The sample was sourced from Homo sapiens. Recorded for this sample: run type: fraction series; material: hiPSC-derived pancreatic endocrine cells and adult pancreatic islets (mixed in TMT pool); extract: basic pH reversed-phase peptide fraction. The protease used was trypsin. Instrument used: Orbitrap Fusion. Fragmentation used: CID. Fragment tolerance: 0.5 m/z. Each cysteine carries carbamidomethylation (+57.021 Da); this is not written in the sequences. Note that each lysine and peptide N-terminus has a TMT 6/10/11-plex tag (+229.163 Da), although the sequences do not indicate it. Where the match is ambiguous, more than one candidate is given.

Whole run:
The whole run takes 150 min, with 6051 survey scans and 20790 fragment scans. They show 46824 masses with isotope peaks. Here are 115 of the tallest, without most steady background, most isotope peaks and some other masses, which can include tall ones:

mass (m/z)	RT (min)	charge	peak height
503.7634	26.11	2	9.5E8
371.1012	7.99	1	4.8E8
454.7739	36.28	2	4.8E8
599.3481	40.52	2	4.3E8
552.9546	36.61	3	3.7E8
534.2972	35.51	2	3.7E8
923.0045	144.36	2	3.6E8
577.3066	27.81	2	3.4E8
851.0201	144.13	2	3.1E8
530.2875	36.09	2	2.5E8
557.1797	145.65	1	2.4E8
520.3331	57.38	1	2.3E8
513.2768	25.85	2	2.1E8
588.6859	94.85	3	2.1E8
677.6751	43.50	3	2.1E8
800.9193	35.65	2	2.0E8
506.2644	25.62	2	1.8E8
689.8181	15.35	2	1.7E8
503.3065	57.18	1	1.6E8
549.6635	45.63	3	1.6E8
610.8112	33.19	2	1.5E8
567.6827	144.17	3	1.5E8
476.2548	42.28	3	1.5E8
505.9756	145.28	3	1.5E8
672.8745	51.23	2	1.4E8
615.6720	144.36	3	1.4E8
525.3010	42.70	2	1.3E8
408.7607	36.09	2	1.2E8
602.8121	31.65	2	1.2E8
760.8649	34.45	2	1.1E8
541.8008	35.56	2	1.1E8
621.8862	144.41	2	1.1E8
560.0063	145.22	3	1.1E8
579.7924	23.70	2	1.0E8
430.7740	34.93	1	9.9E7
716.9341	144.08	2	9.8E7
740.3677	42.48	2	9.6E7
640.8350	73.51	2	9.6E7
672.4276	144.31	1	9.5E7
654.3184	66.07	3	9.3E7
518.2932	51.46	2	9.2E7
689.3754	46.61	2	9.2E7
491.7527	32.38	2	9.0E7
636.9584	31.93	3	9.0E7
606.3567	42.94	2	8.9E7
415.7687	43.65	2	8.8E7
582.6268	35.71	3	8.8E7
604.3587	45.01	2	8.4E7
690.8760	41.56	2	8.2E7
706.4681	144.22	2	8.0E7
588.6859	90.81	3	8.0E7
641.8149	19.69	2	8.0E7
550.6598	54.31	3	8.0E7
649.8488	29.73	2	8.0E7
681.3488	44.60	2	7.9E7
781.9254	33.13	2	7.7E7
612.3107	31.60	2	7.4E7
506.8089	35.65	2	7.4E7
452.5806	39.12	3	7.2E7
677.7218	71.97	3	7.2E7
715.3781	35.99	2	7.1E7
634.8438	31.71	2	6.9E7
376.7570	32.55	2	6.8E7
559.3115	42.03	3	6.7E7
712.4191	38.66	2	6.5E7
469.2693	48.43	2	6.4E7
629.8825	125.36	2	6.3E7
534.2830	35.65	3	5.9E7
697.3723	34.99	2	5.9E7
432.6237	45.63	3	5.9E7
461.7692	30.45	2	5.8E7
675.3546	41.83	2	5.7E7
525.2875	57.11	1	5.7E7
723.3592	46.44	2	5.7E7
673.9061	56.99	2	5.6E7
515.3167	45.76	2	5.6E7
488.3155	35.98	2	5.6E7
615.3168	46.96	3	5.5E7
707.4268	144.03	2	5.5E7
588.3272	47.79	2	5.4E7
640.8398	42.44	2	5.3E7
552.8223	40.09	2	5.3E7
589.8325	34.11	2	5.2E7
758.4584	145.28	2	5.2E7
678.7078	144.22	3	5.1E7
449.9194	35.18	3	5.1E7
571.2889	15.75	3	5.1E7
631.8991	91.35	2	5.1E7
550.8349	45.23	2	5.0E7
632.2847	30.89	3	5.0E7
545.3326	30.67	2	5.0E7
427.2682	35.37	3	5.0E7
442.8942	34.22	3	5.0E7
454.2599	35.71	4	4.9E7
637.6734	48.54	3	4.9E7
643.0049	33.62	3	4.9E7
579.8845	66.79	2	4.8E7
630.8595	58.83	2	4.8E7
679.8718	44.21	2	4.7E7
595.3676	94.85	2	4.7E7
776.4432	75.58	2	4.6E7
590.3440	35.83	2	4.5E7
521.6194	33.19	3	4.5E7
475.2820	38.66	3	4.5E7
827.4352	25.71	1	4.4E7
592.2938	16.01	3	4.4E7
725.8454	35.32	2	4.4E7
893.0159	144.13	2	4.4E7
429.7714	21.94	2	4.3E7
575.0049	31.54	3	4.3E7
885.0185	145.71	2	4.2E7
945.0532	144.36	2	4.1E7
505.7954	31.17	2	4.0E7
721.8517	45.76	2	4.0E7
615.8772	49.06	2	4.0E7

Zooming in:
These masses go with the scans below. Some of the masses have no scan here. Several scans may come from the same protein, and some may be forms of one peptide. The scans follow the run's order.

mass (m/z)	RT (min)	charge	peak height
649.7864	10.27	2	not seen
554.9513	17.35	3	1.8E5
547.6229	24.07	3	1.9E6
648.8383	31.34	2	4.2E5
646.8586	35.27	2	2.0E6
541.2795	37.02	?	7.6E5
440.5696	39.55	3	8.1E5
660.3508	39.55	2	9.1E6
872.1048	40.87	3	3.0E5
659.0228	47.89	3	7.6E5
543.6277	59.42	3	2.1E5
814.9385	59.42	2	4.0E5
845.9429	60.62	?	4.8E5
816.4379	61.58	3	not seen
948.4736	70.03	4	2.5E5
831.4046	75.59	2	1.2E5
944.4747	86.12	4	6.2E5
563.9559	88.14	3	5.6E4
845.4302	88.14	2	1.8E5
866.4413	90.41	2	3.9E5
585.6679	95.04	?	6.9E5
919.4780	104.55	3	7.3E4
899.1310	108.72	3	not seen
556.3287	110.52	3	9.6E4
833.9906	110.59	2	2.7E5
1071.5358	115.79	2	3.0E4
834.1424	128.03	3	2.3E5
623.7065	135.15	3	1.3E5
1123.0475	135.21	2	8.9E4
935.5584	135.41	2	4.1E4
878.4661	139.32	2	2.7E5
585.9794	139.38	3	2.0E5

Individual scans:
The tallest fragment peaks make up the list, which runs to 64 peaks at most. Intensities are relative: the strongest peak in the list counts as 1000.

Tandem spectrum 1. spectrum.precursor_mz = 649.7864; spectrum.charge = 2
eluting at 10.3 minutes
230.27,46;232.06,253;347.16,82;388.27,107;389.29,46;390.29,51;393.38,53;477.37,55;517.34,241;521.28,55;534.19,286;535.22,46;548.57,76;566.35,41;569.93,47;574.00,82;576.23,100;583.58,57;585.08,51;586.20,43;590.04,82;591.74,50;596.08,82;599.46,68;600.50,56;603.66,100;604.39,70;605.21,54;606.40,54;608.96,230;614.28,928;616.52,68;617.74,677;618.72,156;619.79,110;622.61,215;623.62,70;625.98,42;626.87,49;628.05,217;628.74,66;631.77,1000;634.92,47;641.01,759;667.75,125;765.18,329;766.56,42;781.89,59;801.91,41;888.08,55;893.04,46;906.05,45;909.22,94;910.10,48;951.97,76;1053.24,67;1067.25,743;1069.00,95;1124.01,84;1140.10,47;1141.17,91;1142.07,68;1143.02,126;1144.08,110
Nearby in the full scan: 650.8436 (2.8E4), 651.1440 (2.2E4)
Proposed sequence: CSVSCEDGR
Probability: 98%
Protein: Isoform PC6A of Proprotein convertase subtilisin/kexin type 5 (PCSK5, Q92824-2) (or a close relative)
Explained peaks:
p-H2O++	641.01
b7	1067.25
y2	232.06
b3	576.23
y8	909.22
y3	347.16
y8 isotope	910.10

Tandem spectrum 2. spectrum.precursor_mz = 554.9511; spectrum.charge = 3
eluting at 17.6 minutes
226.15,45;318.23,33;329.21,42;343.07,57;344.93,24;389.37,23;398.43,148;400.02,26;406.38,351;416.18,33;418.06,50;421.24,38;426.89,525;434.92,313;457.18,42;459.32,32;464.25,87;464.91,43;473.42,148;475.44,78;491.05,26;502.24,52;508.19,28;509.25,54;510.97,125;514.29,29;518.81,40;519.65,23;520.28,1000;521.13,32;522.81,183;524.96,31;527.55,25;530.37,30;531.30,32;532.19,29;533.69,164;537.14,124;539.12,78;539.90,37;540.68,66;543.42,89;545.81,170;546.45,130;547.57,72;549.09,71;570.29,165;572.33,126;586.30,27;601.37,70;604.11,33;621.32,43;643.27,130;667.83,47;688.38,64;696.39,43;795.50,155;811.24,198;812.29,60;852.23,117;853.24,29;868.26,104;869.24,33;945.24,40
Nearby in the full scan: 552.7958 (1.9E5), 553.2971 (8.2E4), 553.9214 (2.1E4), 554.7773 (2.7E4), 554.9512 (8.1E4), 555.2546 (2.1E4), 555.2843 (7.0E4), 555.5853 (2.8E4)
Proposed sequence: GP[Oxidation]P[Oxidation]GPQGPAGEQGPR
Probability: 70%
Protein: Collagen alpha-1(II) chain (COL2A1, P02458), if the peptide is right
Explained peaks:
b7++	426.89
y8++	406.38
y9++	434.92
y8	811.24
b4	570.29
b6	795.50
y6	643.27
b9++	510.97
b7	852.23
y9	868.26
y8 isotope	812.29
y3	329.21
y4	457.18
y9 isotope	869.24
b7 isotope	853.24
y5	586.30
b2	400.02

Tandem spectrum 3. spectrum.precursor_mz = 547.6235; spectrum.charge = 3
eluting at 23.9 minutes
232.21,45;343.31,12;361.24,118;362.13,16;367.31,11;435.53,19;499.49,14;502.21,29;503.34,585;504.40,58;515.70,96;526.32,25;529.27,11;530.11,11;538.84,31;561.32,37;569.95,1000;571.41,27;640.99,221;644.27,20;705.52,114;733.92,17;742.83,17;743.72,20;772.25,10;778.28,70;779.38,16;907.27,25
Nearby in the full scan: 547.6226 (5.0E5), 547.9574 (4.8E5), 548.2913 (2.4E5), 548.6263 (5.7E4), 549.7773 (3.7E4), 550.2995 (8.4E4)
Proposed sequence: SADPIRQPADEGR
Probability: 99%
Protein: Thrombospondin type-1 domain-containing protein 7A (THSD7A, Q9UPZ6)
Explained peaks:
y10++	569.95
b3	503.34
b10++	640.99
y3	361.24
b11++	705.52
b3 isotope	504.40
y2	232.21
b8-H2O++	538.84
y3 isotope	362.13

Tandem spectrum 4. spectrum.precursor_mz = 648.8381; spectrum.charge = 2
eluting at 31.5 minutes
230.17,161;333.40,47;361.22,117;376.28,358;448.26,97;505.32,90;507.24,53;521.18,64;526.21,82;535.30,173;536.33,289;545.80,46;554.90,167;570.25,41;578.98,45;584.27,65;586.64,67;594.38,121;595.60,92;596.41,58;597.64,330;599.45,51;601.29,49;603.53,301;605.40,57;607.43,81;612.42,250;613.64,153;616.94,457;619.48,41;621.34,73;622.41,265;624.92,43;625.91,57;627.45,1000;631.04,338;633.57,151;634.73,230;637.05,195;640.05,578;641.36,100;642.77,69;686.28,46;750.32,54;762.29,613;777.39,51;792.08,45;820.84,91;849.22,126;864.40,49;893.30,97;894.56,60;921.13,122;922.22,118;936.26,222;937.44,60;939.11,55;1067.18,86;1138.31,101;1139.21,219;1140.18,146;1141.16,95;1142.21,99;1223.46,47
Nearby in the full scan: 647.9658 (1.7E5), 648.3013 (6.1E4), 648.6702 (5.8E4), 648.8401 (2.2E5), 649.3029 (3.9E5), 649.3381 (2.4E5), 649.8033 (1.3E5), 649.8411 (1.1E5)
Proposed sequence: MSSPCEK
Probability: 90%
Protein: EVI5-like protein (EVI5L, Q96CN4)
Explained peaks:
y4	762.29
p-H2O++	640.05
y1	376.28
y6	936.26
b3	535.30
y5	849.22
b6	921.13
b1	361.22
a6	893.30
b2	448.26
y2	505.32
y6 isotope	937.44
a3	507.24
b5	792.08

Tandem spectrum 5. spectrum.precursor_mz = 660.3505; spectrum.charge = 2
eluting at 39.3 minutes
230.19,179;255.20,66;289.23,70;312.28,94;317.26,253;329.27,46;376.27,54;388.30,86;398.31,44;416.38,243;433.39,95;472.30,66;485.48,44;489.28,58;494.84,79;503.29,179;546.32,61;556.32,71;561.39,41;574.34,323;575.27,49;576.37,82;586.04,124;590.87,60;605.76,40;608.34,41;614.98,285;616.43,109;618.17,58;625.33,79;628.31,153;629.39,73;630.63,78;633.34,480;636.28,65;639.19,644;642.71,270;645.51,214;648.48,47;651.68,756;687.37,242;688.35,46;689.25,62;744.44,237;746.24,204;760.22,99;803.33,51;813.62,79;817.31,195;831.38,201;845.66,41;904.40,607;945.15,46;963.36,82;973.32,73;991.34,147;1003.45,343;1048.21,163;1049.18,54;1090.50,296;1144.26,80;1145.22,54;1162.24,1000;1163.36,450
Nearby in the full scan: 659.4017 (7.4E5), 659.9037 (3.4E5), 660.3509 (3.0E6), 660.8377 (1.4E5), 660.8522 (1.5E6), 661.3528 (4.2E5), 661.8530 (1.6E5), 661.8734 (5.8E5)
Proposed sequence: SVSALGSCGPR
Probability: 99%
Explained peaks:
p-H2O++	651.68
y9	904.40
y6	633.34
y10	1003.45
b4	574.34
b1	317.26
b2	416.38
b5	687.37
b6	744.44
y7	746.24
b7	831.38
y8	817.31
b3	503.29
b8	991.34
y3-NH3	312.28
a2	388.30
y5	576.37
b7-H2O	813.62
b8-H2O	973.32
b4-H2O	556.32
a1	289.23
y2-NH3	255.20
y4-NH3	472.30
a4	546.32
y4	489.28
b4 isotope	575.27
y3	329.27
b5 isotope	688.35
b2-H2O	398.31

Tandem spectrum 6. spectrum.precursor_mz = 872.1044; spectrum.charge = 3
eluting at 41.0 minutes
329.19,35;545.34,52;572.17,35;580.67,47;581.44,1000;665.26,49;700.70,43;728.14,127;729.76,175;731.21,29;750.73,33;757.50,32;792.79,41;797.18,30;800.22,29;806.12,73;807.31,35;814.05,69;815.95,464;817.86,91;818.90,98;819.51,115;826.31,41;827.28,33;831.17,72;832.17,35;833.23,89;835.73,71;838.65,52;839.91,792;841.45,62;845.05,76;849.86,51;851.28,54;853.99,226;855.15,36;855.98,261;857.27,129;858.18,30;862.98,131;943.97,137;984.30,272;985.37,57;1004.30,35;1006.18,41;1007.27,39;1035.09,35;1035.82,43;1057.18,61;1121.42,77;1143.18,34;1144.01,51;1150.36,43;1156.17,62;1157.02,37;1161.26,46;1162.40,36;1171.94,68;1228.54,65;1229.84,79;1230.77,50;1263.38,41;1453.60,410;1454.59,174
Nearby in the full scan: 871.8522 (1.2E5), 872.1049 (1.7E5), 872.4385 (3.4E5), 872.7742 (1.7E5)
Proposed sequence: VSQ[Deamidated]GSKDPAEGDGAQPEETPR
Probability: 95%
Protein: Neutral alpha-glucosidase AB (GANAB, Q14697)
Explained peaks:
b7++	581.44
b12++	815.95
y14	1453.60
y9	984.30
y7	855.98
b10++	729.76
y14 isotope	1454.59
b15++	943.97
y6	728.14
b18++	1121.42
b19++	1171.94
y9 isotope	985.37
b3	545.34
b9++	665.26
b1	329.19

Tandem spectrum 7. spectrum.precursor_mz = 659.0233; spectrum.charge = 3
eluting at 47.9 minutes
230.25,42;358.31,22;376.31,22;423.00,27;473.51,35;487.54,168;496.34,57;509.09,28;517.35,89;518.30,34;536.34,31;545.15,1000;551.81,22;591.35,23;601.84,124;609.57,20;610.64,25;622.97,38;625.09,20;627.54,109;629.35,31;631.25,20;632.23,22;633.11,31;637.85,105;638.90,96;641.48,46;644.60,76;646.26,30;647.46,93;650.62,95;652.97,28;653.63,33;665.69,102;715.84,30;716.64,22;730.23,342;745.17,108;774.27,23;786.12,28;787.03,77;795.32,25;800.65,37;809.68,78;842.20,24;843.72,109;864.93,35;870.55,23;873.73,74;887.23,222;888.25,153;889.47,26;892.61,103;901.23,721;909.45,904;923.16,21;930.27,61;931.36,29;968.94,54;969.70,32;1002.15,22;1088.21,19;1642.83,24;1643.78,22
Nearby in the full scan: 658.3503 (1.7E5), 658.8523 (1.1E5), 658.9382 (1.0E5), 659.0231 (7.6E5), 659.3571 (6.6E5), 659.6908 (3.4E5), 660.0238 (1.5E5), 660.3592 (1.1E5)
Proposed sequence: QEKEDLQELNDR
Probability: 99%
Protein: Prelamin-A/C (LMNA, P02545)
Explained peaks:
b5++	545.15
b11++	901.23
b8++	730.23
y7	887.23
b4++ or b2	487.54
y7 isotope	888.25
b6++	601.84
b10++	843.72
y10++	745.17
b7++	665.69
y4	517.35
y11++	809.68
y11-H2O++	800.65
y4 isotope	518.30
y5-NH3	629.35
y5	646.26
b3++	423.00
y6	774.27
b1	358.31

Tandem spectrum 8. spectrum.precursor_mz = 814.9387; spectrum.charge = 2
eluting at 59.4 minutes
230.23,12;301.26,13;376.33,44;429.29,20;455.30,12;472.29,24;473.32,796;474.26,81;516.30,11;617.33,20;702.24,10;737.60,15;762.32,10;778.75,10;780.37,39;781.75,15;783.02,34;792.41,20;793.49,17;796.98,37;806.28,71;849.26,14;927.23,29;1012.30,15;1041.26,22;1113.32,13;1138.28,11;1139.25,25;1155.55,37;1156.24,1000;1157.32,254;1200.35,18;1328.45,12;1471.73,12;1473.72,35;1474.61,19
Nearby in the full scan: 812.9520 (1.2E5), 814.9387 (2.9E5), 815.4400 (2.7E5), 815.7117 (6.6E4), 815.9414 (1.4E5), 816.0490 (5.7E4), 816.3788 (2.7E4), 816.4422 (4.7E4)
Proposed sequence: AQSTYFNDPK
Probability: 99%
Protein: Isoform PC6A of Proprotein convertase subtilisin/kexin type 5 (PCSK5, Q92824-2) (or a close relative)
Explained peaks:
b8	1156.24
y2	473.32
b8 isotope	1157.32
y2 isotope	474.26
y1	376.33
b5	780.37
b6	927.23
b8-NH3	1139.25
b7	1041.26
b2	429.29
b4	617.33
y4	702.24

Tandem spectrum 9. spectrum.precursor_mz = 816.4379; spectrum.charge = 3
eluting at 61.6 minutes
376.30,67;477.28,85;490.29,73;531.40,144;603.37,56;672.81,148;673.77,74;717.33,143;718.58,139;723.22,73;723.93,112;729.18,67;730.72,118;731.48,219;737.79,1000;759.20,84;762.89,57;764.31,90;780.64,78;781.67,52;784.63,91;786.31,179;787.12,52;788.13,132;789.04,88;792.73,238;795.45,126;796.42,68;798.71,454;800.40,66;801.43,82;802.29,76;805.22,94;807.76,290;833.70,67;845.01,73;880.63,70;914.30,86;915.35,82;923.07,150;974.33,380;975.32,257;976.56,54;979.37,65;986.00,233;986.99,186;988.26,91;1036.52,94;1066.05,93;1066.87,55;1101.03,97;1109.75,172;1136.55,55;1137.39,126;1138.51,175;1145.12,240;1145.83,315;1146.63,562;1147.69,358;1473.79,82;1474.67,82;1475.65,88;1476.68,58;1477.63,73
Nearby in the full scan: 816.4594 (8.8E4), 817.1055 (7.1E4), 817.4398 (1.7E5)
Proposed sequence: SCPNAVEKEPCNLNK
Probability: 99%
Protein: Thrombospondin type-1 domain-containing protein 7A (THSD7A, Q9UPZ6)
Explained peaks:
b9++	737.79
y6	974.33
y6 isotope	975.32
y13++	986.00
b10++ or y9-H2O++	786.31
b12++	923.07
b8++	672.81
y4	717.33
y9++	795.45
y8++	730.72
b14++	1036.52
y14++	1066.05
b12-NH3++ or b12-H2O++	914.30
b2	477.28
b5	759.20
b9 isotope	1474.67
b9	1473.79
y10++	845.01
y2	490.29
y11++	880.63
y1	376.30
b13++	979.37
y3	603.37

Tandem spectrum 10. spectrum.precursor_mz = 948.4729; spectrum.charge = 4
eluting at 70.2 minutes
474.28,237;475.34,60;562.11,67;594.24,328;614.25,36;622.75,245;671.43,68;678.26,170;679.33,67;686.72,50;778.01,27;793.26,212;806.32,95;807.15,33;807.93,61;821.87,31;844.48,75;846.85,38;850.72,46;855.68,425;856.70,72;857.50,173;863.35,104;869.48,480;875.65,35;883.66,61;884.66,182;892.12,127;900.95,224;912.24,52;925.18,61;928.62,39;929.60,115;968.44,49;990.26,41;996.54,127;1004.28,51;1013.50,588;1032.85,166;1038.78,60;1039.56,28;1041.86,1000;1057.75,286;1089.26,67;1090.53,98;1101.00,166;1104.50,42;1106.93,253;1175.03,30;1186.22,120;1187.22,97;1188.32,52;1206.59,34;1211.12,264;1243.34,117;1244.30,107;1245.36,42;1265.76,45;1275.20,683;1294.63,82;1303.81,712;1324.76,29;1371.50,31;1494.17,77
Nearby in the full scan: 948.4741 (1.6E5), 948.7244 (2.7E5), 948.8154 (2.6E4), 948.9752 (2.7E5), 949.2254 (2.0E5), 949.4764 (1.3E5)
Proposed sequence: GLP[Oxidation]GTP[Oxidation]GTDGP[Oxidation]KGASGPAGPP[Oxidation]GAQGPP[Oxidation]GLQGM[Oxidation]P[Oxidation]GER
Probability: 55%
Other candidates: GLP[Oxidation]GTP[Oxidation]GTDGPKGASGP[Oxidation]AGPP[Oxidation]GAQGPP[Oxidation]GLQGM[Oxidation]P[Oxidation]GER, 10%
Protein: Collagen alpha-1(II) chain (COL2A1, P02458), if the peptide is right
Explained peaks for the first candidate:
b19++	1041.86
b18++	1013.50
y25+++ or y17++	855.68
y11++	594.24
b23++	1211.12
y12++	622.75
y4	474.28
b15++	900.95
b12++	793.26
y6	678.26
y21++	996.54
y12	1243.34
y12 isotope	1244.30
b20++	1090.53
y7	806.32
b25-NH3++ or b25-H2O++	1294.63
b5	671.43
y6 isotope	679.33
y4 isotope	475.34
b24-H2O++	1265.76
y7 isotope	807.15
y13	1371.50
b22++	1175.03

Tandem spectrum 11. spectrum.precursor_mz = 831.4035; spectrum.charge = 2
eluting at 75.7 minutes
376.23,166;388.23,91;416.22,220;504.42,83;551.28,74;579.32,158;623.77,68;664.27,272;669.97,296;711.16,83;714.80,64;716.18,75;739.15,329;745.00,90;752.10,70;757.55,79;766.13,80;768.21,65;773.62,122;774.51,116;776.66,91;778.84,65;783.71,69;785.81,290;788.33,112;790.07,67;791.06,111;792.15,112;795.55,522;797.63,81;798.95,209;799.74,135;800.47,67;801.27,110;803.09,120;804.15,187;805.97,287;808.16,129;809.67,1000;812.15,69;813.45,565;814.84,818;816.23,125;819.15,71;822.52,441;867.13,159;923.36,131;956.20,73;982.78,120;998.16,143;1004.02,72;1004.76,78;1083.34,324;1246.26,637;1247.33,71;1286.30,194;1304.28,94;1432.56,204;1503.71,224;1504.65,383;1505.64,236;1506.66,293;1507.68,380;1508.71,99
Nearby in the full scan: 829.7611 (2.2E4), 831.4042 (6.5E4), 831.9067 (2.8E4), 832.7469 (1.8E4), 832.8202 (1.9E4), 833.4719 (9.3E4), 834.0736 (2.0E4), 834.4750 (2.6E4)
Proposed sequence: WYCQMCQK
Probability: 99%
Protein: DNA/RNA-binding protein KIN17 (KIN, O60870)
Explained peaks:
y7	1246.26
y4	795.55
p-H2O++	822.52
b3	739.15
y6	1083.34
y3	664.27
b1	416.22
b7	1286.30
y1	376.23
b4	867.13
b2	579.32
b5	998.16
y5	923.36
a1	388.23
y2	504.42
a3	711.16
a2	551.28
y7 isotope	1247.33
y7++	623.77

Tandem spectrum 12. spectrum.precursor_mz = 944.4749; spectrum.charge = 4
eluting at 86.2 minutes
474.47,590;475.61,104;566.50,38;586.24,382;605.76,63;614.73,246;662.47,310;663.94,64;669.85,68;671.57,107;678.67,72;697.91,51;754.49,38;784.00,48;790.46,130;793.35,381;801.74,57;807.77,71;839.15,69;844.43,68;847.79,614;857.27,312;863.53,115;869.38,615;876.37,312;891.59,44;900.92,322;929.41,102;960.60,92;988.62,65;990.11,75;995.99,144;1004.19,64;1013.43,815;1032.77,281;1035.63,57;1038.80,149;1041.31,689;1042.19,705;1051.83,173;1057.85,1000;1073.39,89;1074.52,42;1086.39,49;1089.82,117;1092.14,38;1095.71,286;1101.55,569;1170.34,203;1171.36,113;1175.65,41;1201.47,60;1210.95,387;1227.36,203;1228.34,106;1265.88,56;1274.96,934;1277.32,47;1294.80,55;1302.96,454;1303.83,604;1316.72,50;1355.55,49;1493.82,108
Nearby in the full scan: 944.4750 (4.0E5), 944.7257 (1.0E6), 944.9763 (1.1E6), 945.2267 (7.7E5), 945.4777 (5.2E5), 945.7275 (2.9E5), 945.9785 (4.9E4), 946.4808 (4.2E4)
Proposed sequence: GLP[Oxidation]GTP[Oxidation]GTDGP[Oxidation]KGASGPAGPP[Oxidation]GAQGPP[Oxidation]GLQGMP[Oxidation]GER
Probability: 65%
Other candidates: GLP[Oxidation]GTP[Oxidation]GTDGP[Oxidation]KGASGPAGPP[Oxidation]GAQGP[Oxidation]PGLQGMP[Oxidation]GER, 5%
Protein: Collagen alpha-1(II) chain (COL2A1, P02458), if the peptide is right
Explained peaks for the first candidate:
y25++ or b24++	1274.96
b18++	1013.43
b19++	1041.31
y4	474.47
b25++	1302.96
b23++	1210.95
b12++	793.35
b15++ or y27-H2O+++	900.92
y18++	876.37
b14++	857.27
y6	662.47
b19-H2O++	1032.77
y12++ or b11++	614.73
y11	1170.34
y12 or b11	1227.36
y7	790.46
b20++	1089.82
y11 isotope	1171.36
b5	671.57
y4 isotope	475.61
b16++	929.41
y10	1073.39
y21++	988.62
b18-H2O++	1004.19
y31+++	1035.63
y13	1355.55
y10 isotope	1074.52

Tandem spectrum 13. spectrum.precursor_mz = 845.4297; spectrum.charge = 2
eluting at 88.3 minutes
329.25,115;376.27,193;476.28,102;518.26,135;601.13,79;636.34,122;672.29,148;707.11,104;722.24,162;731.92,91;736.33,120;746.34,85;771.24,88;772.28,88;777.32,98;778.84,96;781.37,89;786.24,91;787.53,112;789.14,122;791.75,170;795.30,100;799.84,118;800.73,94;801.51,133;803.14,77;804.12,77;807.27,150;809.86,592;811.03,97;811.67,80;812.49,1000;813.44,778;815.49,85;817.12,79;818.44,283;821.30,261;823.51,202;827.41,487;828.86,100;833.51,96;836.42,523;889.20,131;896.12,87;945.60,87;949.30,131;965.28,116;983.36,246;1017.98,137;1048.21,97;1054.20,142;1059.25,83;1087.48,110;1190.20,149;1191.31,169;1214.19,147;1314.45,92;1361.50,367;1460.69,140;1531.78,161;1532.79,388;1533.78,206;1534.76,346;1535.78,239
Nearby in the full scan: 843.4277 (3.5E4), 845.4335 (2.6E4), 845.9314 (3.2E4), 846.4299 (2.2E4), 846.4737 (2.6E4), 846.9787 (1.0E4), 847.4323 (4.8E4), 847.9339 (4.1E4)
Proposed sequence: VFCASCCSLK
Probability: 99%
Protein: Zinc finger FYVE domain-containing protein 9 (ZFYVE9, O95405)
Explained peaks:
p-H2O++	836.42
y9	1361.50
y6	983.36
y1	376.27
y7	1054.20
b3	636.34
y4	736.33
y6-H2O	965.28
b1	329.25
b4	707.11
b2	476.28
b9	1314.45
y5	896.12

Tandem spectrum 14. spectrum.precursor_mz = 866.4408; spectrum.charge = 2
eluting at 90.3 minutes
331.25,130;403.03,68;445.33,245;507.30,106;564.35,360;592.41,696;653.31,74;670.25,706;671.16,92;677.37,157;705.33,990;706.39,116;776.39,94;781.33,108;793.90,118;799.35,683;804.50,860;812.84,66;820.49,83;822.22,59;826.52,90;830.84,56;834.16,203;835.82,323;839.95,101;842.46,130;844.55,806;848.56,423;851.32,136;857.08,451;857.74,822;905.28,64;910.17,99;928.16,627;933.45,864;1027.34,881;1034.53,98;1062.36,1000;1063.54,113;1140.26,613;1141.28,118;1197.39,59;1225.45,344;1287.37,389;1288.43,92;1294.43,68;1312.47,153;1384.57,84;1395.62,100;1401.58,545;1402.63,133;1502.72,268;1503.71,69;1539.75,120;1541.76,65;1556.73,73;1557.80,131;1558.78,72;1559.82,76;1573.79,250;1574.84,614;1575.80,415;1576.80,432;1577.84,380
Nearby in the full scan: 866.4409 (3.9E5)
Proposed sequence: TNFLVEEYSTSGR
Probability: 99%
Protein: Sestrin-3 (SESN3, P58005)
Explained peaks:
b7	1062.36
b4	705.33
y9	1027.34
b6	933.45
b5	804.50
p-H2O++	857.74
y6	670.25
b3	592.41
y7	799.35
y8	928.16
y10	1140.26
y12	1401.58
y11	1287.37
a3	564.35
b8	1225.45
b2	445.33
a4	677.37
b9	1312.47
y12 isotope	1402.63
b12	1557.80
b1	331.25
b12-H2O	1539.75
y10 isotope	1141.28
b4 isotope	706.39
b7 isotope	1063.54
y7-H2O	781.33
y5	507.30
b10-H2O	1395.62
y8-H2O	910.17
a7	1034.53
a5	776.39
y11 isotope	1288.43
y6 isotope	671.16
y12-NH3	1384.57
y6-NH3	653.31
b12 isotope	1558.78
b9-H2O	1294.43
y4-NH3	403.03

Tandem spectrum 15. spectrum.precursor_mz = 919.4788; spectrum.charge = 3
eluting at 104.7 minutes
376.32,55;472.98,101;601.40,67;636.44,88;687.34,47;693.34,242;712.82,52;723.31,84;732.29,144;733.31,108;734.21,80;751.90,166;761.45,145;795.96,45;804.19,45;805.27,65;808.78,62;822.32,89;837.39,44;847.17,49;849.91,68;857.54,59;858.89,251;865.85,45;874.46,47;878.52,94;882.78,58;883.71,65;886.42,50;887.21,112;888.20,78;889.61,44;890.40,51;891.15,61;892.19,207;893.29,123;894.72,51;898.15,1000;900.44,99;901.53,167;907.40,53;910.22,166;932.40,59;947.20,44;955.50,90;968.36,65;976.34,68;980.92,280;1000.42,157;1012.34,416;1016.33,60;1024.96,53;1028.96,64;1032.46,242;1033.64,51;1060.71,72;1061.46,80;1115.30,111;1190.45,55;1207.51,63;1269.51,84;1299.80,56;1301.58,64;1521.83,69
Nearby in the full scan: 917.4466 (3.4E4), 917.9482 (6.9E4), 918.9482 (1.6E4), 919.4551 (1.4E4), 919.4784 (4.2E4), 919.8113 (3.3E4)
Proposed sequence: LSVSGRDENSVELTM[Oxidation]AEGPYK
Probability: 99%
Protein: Neutral alpha-glucosidase AB (GANAB, Q14697)
Explained peaks:
y14-H2O++	898.15
b14++	858.89
b17++	1032.46
y4	693.34
b12++	751.90
b7++	472.98
y15-H2O++	955.50
y5	822.32
y3	636.44
b14-H2O++	849.91
y20++	1207.51
b15++	932.40
y1	376.32
b11++	687.34

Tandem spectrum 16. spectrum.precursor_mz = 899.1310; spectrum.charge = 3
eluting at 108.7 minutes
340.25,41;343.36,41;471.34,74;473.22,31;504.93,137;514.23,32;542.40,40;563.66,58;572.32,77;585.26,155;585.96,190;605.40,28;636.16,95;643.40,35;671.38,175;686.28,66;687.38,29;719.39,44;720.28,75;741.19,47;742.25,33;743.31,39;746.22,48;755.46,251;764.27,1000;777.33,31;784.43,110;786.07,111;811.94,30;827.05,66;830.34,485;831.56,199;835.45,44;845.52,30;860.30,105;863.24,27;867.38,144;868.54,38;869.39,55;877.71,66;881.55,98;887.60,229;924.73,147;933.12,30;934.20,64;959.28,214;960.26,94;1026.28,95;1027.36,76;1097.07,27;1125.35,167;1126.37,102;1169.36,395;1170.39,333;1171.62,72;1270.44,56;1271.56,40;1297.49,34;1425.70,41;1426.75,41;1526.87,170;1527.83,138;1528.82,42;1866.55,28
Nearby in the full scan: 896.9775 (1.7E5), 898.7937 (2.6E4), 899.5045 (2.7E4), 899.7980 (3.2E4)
Proposed sequence: DGAVNGPSVVGDQTPIEPQTSIER
Probability: 99%
Protein: Nuclear autoantigenic sperm protein (NASP, P49321)
Explained peaks:
b14++	764.27
y7	830.34
y10	1169.36
y10 isotope	1170.39
y8	959.28
b10	1125.35
y10++	585.26
b17-H2O++ or b17-NH3++	924.73
y14++	786.07
b16-H2O++ or b16-NH3++	860.30
b10 isotope	1126.37
b9	1026.28
y11++	636.16
y8 isotope	960.26
b4	572.32
b9 isotope	1027.36
b5	686.28
y11	1270.44
y15++	835.45
b13	1425.70
b13 isotope	1426.75
y11 isotope	1271.56
b6	743.31
b12	1297.49
b3	473.22
b5 isotope	687.38

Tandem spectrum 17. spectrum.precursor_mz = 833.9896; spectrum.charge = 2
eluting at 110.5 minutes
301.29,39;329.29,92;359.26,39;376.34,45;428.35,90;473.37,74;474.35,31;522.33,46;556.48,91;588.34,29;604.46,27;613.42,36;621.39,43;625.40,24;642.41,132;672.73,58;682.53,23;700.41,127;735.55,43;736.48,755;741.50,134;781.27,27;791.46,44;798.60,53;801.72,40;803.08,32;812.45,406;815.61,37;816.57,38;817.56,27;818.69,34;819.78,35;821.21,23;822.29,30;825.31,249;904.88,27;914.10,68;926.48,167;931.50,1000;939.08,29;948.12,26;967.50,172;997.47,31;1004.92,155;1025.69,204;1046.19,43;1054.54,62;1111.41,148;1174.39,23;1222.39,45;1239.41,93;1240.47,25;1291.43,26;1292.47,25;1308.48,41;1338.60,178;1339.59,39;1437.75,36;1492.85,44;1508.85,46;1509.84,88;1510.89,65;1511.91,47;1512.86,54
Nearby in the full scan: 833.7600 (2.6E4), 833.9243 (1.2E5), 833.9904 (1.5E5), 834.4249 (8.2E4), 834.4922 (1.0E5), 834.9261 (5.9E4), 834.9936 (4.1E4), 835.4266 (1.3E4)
Proposed sequence: VVQGSPEVPGITVR
Probability: 99%
Protein: Integrator complex subunit 1 (INTS1, Q8N201)
Explained peaks:
p-H2O++	825.31
b8	1025.69
y13	1338.60
y9	967.50
b7	926.48
y11	1111.41
y7	741.50
y6	642.41
b5	700.41
y12	1239.41
b1	329.29
b3 or y11++	556.48
b2	428.35
y10	1054.54
b13	1492.85
a1	301.29
y13 isotope	1339.59
b4	613.42
y12 isotope	1240.47
y6-NH3	625.40
b5-H2O	682.53

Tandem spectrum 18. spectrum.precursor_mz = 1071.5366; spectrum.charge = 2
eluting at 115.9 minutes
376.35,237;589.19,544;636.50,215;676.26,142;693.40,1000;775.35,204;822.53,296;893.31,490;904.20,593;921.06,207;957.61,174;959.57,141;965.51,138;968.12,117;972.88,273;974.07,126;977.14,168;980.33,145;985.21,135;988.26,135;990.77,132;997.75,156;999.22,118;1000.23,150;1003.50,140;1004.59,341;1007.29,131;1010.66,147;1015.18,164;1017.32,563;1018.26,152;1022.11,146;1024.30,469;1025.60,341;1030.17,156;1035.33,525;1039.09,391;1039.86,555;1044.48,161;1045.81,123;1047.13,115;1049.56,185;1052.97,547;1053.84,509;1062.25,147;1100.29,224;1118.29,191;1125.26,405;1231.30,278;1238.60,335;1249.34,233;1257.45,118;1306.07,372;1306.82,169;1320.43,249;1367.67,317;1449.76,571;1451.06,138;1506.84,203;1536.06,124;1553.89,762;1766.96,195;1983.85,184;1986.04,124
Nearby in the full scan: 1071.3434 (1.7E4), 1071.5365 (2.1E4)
Compared with scan 15, this peptide measures about 614.36 Da lighter. Recurring here: that scan's y1, y3, y4 and y5.
Proposed sequence: DEN[Deamidated]SVELTMAEGPYK
Probability: 98%
Protein: Neutral alpha-glucosidase AB (GANAB, Q14697)
Explained peaks:
y4	693.40
y12	1553.89
b6	904.20
b11	1449.76
b7	1017.32
b3	589.19
y6	893.31
y7	1024.30
y8	1125.26
y9	1238.60
y10	1367.67
y5	822.53
b10	1320.43
y1	376.35
b9	1249.34
y3	636.50
b5	775.35
b12	1506.84
b14	1766.96
b8	1118.29
b7 isotope	1018.26
p-H2O++	1062.25
b4	676.26

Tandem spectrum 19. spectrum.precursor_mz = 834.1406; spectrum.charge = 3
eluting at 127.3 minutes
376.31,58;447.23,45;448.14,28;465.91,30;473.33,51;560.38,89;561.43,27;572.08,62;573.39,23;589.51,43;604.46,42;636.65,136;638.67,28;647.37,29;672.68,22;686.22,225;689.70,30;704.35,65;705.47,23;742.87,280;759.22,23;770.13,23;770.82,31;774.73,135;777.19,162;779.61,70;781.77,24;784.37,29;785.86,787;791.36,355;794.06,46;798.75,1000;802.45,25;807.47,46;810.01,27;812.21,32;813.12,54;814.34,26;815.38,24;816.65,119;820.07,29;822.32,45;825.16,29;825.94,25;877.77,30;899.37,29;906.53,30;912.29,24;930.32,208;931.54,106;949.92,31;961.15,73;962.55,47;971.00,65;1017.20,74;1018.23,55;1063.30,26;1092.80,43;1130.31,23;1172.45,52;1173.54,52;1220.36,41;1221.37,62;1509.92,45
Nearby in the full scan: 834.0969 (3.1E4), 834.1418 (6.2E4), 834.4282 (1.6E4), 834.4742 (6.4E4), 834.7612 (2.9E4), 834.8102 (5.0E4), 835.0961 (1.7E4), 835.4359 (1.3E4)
Proposed sequence: SPEKIEEVLSPEGSPSK
Probability: 99%
Protein: Gamma-adducin (ADD3, Q9UEY8)
Explained peaks:
b10++	785.86
b9++	742.87
b8++ or y5-H2O	686.22
y7	930.32
b10-H2O++	777.19
b7++	636.65
y3	560.38
y5	704.35
y1	376.31
y16++	1092.80
y4	647.37
y3 isotope	561.43
y5 isotope	705.47

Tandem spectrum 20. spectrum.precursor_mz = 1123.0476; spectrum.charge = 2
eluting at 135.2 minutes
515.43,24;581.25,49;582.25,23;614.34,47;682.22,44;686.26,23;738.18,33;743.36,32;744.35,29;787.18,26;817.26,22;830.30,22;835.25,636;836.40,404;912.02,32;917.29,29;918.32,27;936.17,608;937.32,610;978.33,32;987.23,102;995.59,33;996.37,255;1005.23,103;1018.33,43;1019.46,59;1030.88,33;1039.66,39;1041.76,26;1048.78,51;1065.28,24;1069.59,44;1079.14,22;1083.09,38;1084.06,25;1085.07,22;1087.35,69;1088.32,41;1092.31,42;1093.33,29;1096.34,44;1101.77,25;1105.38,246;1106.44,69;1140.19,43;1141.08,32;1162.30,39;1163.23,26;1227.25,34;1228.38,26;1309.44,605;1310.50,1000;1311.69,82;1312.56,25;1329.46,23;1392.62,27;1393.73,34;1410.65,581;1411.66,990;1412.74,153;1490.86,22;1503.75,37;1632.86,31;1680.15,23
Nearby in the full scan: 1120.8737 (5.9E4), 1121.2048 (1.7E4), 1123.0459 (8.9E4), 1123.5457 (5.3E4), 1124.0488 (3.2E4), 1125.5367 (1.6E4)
Proposed sequence: ATLVESSTSGFTPGGGGSSVSM
Probability: 99%
Protein: Nuclear autoantigenic sperm protein (NASP, P49321)
Explained peaks:
y10	835.25
y11	936.17
b11	1309.44
b12	1410.65
y10 isotope	836.40
b9	1105.38
b9 isotope	1106.44
b9-H2O	1087.35
b4	614.34
y13	1140.19
b8	1018.33
b9-H2O isotope	1088.32
b10	1162.30
y14	1227.25
y9	738.18
b5	743.36
y13 isotope	1141.08
b7	917.29
b12-H2O	1392.62
b10 isotope	1163.23
y14 isotope	1228.38
y12-H2O	1065.28
b6	830.30
y10-H2O	817.26

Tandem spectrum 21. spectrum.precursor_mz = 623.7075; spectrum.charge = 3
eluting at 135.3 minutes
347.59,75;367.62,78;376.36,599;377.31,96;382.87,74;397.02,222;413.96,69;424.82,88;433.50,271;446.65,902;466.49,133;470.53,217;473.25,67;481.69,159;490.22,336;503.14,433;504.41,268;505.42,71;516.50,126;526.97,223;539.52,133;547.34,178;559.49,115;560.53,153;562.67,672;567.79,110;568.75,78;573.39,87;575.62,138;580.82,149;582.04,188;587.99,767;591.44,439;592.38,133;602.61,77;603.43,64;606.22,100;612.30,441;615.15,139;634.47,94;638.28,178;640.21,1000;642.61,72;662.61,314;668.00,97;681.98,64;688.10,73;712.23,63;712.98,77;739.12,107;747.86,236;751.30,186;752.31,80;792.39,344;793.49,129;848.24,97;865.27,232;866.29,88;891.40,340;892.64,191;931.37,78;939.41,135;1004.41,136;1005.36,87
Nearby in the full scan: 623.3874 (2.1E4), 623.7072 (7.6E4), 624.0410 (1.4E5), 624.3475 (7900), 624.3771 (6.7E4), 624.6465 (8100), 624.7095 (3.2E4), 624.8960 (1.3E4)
Proposed sequence: VIGPPVVLNCSQK
Probability: 99%
Protein: Protein ECT2 (ECT2, Q9H8V3)
Explained peaks:
b10++	640.21
b7++	446.65
y1 or y4++	376.36
y3	591.44
b8++	503.14
b6	792.39
b7	891.40
y6++	490.22
y2	504.41
y5	865.27
b6++	397.02
y4	751.30
b8	1004.41
y7++	539.52
y3 isotope	592.38
b6 isotope	793.49
y5 isotope	866.29
b8 isotope	1005.36
y4 isotope	752.31
y2 isotope	505.42

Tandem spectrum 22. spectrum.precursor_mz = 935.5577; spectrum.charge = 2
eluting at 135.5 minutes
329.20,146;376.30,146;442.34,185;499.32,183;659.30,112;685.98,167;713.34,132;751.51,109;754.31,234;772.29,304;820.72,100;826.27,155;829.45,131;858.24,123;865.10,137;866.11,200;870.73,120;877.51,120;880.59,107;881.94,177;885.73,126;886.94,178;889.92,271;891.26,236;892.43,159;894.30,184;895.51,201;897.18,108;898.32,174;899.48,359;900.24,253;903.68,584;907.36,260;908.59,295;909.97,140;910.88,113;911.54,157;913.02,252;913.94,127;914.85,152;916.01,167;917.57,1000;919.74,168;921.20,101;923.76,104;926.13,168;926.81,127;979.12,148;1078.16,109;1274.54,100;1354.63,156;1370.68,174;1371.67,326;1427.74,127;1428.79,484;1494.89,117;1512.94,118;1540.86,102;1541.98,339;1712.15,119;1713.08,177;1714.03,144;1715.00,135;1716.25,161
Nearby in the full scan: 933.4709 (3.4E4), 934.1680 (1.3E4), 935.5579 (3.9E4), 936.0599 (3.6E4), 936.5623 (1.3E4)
Proposed sequence: VIGPPVVLNCSQK with an M+1 precursor
Probability: 65%
Other candidates: VIGPPVVLN[Deamidated]CSQK, 5%
Protein: Protein ECT2 (ECT2, Q9H8V3), if the peptide is right
Explained peaks for the first candidate:
b2	442.34
b3	499.32
y10	1370.68
p-H2O++	926.13
y10++	685.98
b1	329.20
y1	376.30
y11	1427.74
y4	751.51
y12	1540.86

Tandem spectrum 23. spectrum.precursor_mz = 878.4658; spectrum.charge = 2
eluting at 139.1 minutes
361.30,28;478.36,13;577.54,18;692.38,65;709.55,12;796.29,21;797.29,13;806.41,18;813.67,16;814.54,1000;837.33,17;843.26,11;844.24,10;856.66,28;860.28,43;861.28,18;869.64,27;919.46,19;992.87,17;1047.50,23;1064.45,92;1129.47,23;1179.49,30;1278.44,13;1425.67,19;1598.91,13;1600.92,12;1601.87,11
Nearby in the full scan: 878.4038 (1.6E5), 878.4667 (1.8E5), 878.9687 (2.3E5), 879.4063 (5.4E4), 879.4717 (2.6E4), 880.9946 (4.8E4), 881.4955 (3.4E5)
Proposed sequence: TFVDNIQTAFNTR
Probability: 99%
Protein: Integrator complex subunit 1 (INTS1, Q8N201)
Explained peaks:
y9	1064.45
b4	692.38
y10	1179.49
p-H2O++	869.64
b6	919.46
b5	806.41

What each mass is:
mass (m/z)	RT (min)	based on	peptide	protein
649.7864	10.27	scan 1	CSVSCEDGR	PCSK5 (or a close relative)
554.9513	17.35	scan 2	GP[Oxidation]P[Oxidation]GPQGPAGEQGPR (uncertain)	COL2A1, if the peptide is right
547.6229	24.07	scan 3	SADPIRQPADEGR	THSD7A
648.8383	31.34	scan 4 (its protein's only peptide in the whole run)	MSSPCEK	EVI5L (rests on one peptide)
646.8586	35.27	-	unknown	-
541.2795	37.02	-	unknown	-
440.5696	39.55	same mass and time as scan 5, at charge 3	SVSALGSCGPR	-
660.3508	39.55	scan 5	SVSALGSCGPR	-
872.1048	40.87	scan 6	VSQ[Deamidated]GSKDPAEGDGAQPEETPR	GANAB
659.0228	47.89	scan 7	QEKEDLQELNDR	LMNA
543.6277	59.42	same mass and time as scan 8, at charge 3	AQSTYFNDPK	PCSK5 (or a close relative)
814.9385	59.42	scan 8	AQSTYFNDPK	PCSK5 (or a close relative)
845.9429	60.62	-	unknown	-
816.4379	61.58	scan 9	SCPNAVEKEPCNLNK	THSD7A
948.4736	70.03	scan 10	GLP[Oxidation]GTP[Oxidation]GTDGP[Oxidation]KGASGPAGPP[Oxidation]GAQGPP[Oxidation]GLQGM[Oxidation]P[Oxidation]GER (uncertain)	COL2A1, if the peptide is right
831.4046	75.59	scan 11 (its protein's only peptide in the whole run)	WYCQMCQK	KIN (rests on one peptide)
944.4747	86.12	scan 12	GLP[Oxidation]GTP[Oxidation]GTDGP[Oxidation]KGASGPAGPP[Oxidation]GAQGPP[Oxidation]GLQGMP[Oxidation]GER (uncertain)	COL2A1, if the peptide is right
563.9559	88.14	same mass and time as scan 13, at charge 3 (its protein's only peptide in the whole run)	VFCASCCSLK	ZFYVE9 (rests on one peptide)
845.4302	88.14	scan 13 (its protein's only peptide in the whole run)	VFCASCCSLK	ZFYVE9 (rests on one peptide)
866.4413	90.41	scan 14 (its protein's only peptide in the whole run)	TNFLVEEYSTSGR	SESN3 (rests on one peptide)
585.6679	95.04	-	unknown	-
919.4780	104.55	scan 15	LSVSGRDENSVELTM[Oxidation]AEGPYK	GANAB
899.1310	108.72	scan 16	DGAVNGPSVVGDQTPIEPQTSIER	NASP
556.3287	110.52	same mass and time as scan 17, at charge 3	VVQGSPEVPGITVR	INTS1
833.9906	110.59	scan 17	VVQGSPEVPGITVR	INTS1
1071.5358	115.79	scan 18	DEN[Deamidated]SVELTMAEGPYK	GANAB
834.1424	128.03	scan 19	SPEKIEEVLSPEGSPSK	ADD3
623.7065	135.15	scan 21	VIGPPVVLNCSQK	ECT2
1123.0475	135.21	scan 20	ATLVESSTSGFTPGGGGSSVSM	NASP
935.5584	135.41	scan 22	VIGPPVVLNCSQK with an M+1 precursor (uncertain)	ECT2, if the peptide is right
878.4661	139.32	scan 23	TFVDNIQTAFNTR	INTS1
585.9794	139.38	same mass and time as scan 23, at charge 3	TFVDNIQTAFNTR	INTS1

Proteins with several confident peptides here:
- Scans 1 and 8: 2 peptides of Isoform PC6A of Proprotein convertase subtilisin/kexin type 5 (PCSK5, Q92824-2). These scans cover residues 121-130 and 767-775 of its 913 residues. Each could also come from a close relative.
- Scans 3 and 9: 2 peptides of Thrombospondin type-1 domain-containing protein 7A (THSD7A, Q9UPZ6). These scans cover residues 1190-1217 of its 1657 residues.
- Scans 6, 15 and 18: 3 peptides of Neutral alpha-glucosidase AB (GANAB, Q14697). These scans cover residues 128-148 and 186-206 of its 944 residues.
- Scans 16 and 20: 2 peptides of Nuclear autoantigenic sperm protein (NASP, P49321). These scans cover residues 377-400 and 672-693 of its 788 residues.
- Scans 17 and 23: 2 peptides of Integrator complex subunit 1 (INTS1, Q8N201). These scans cover residues 248-260 and 1391-1404 of its 2190 residues.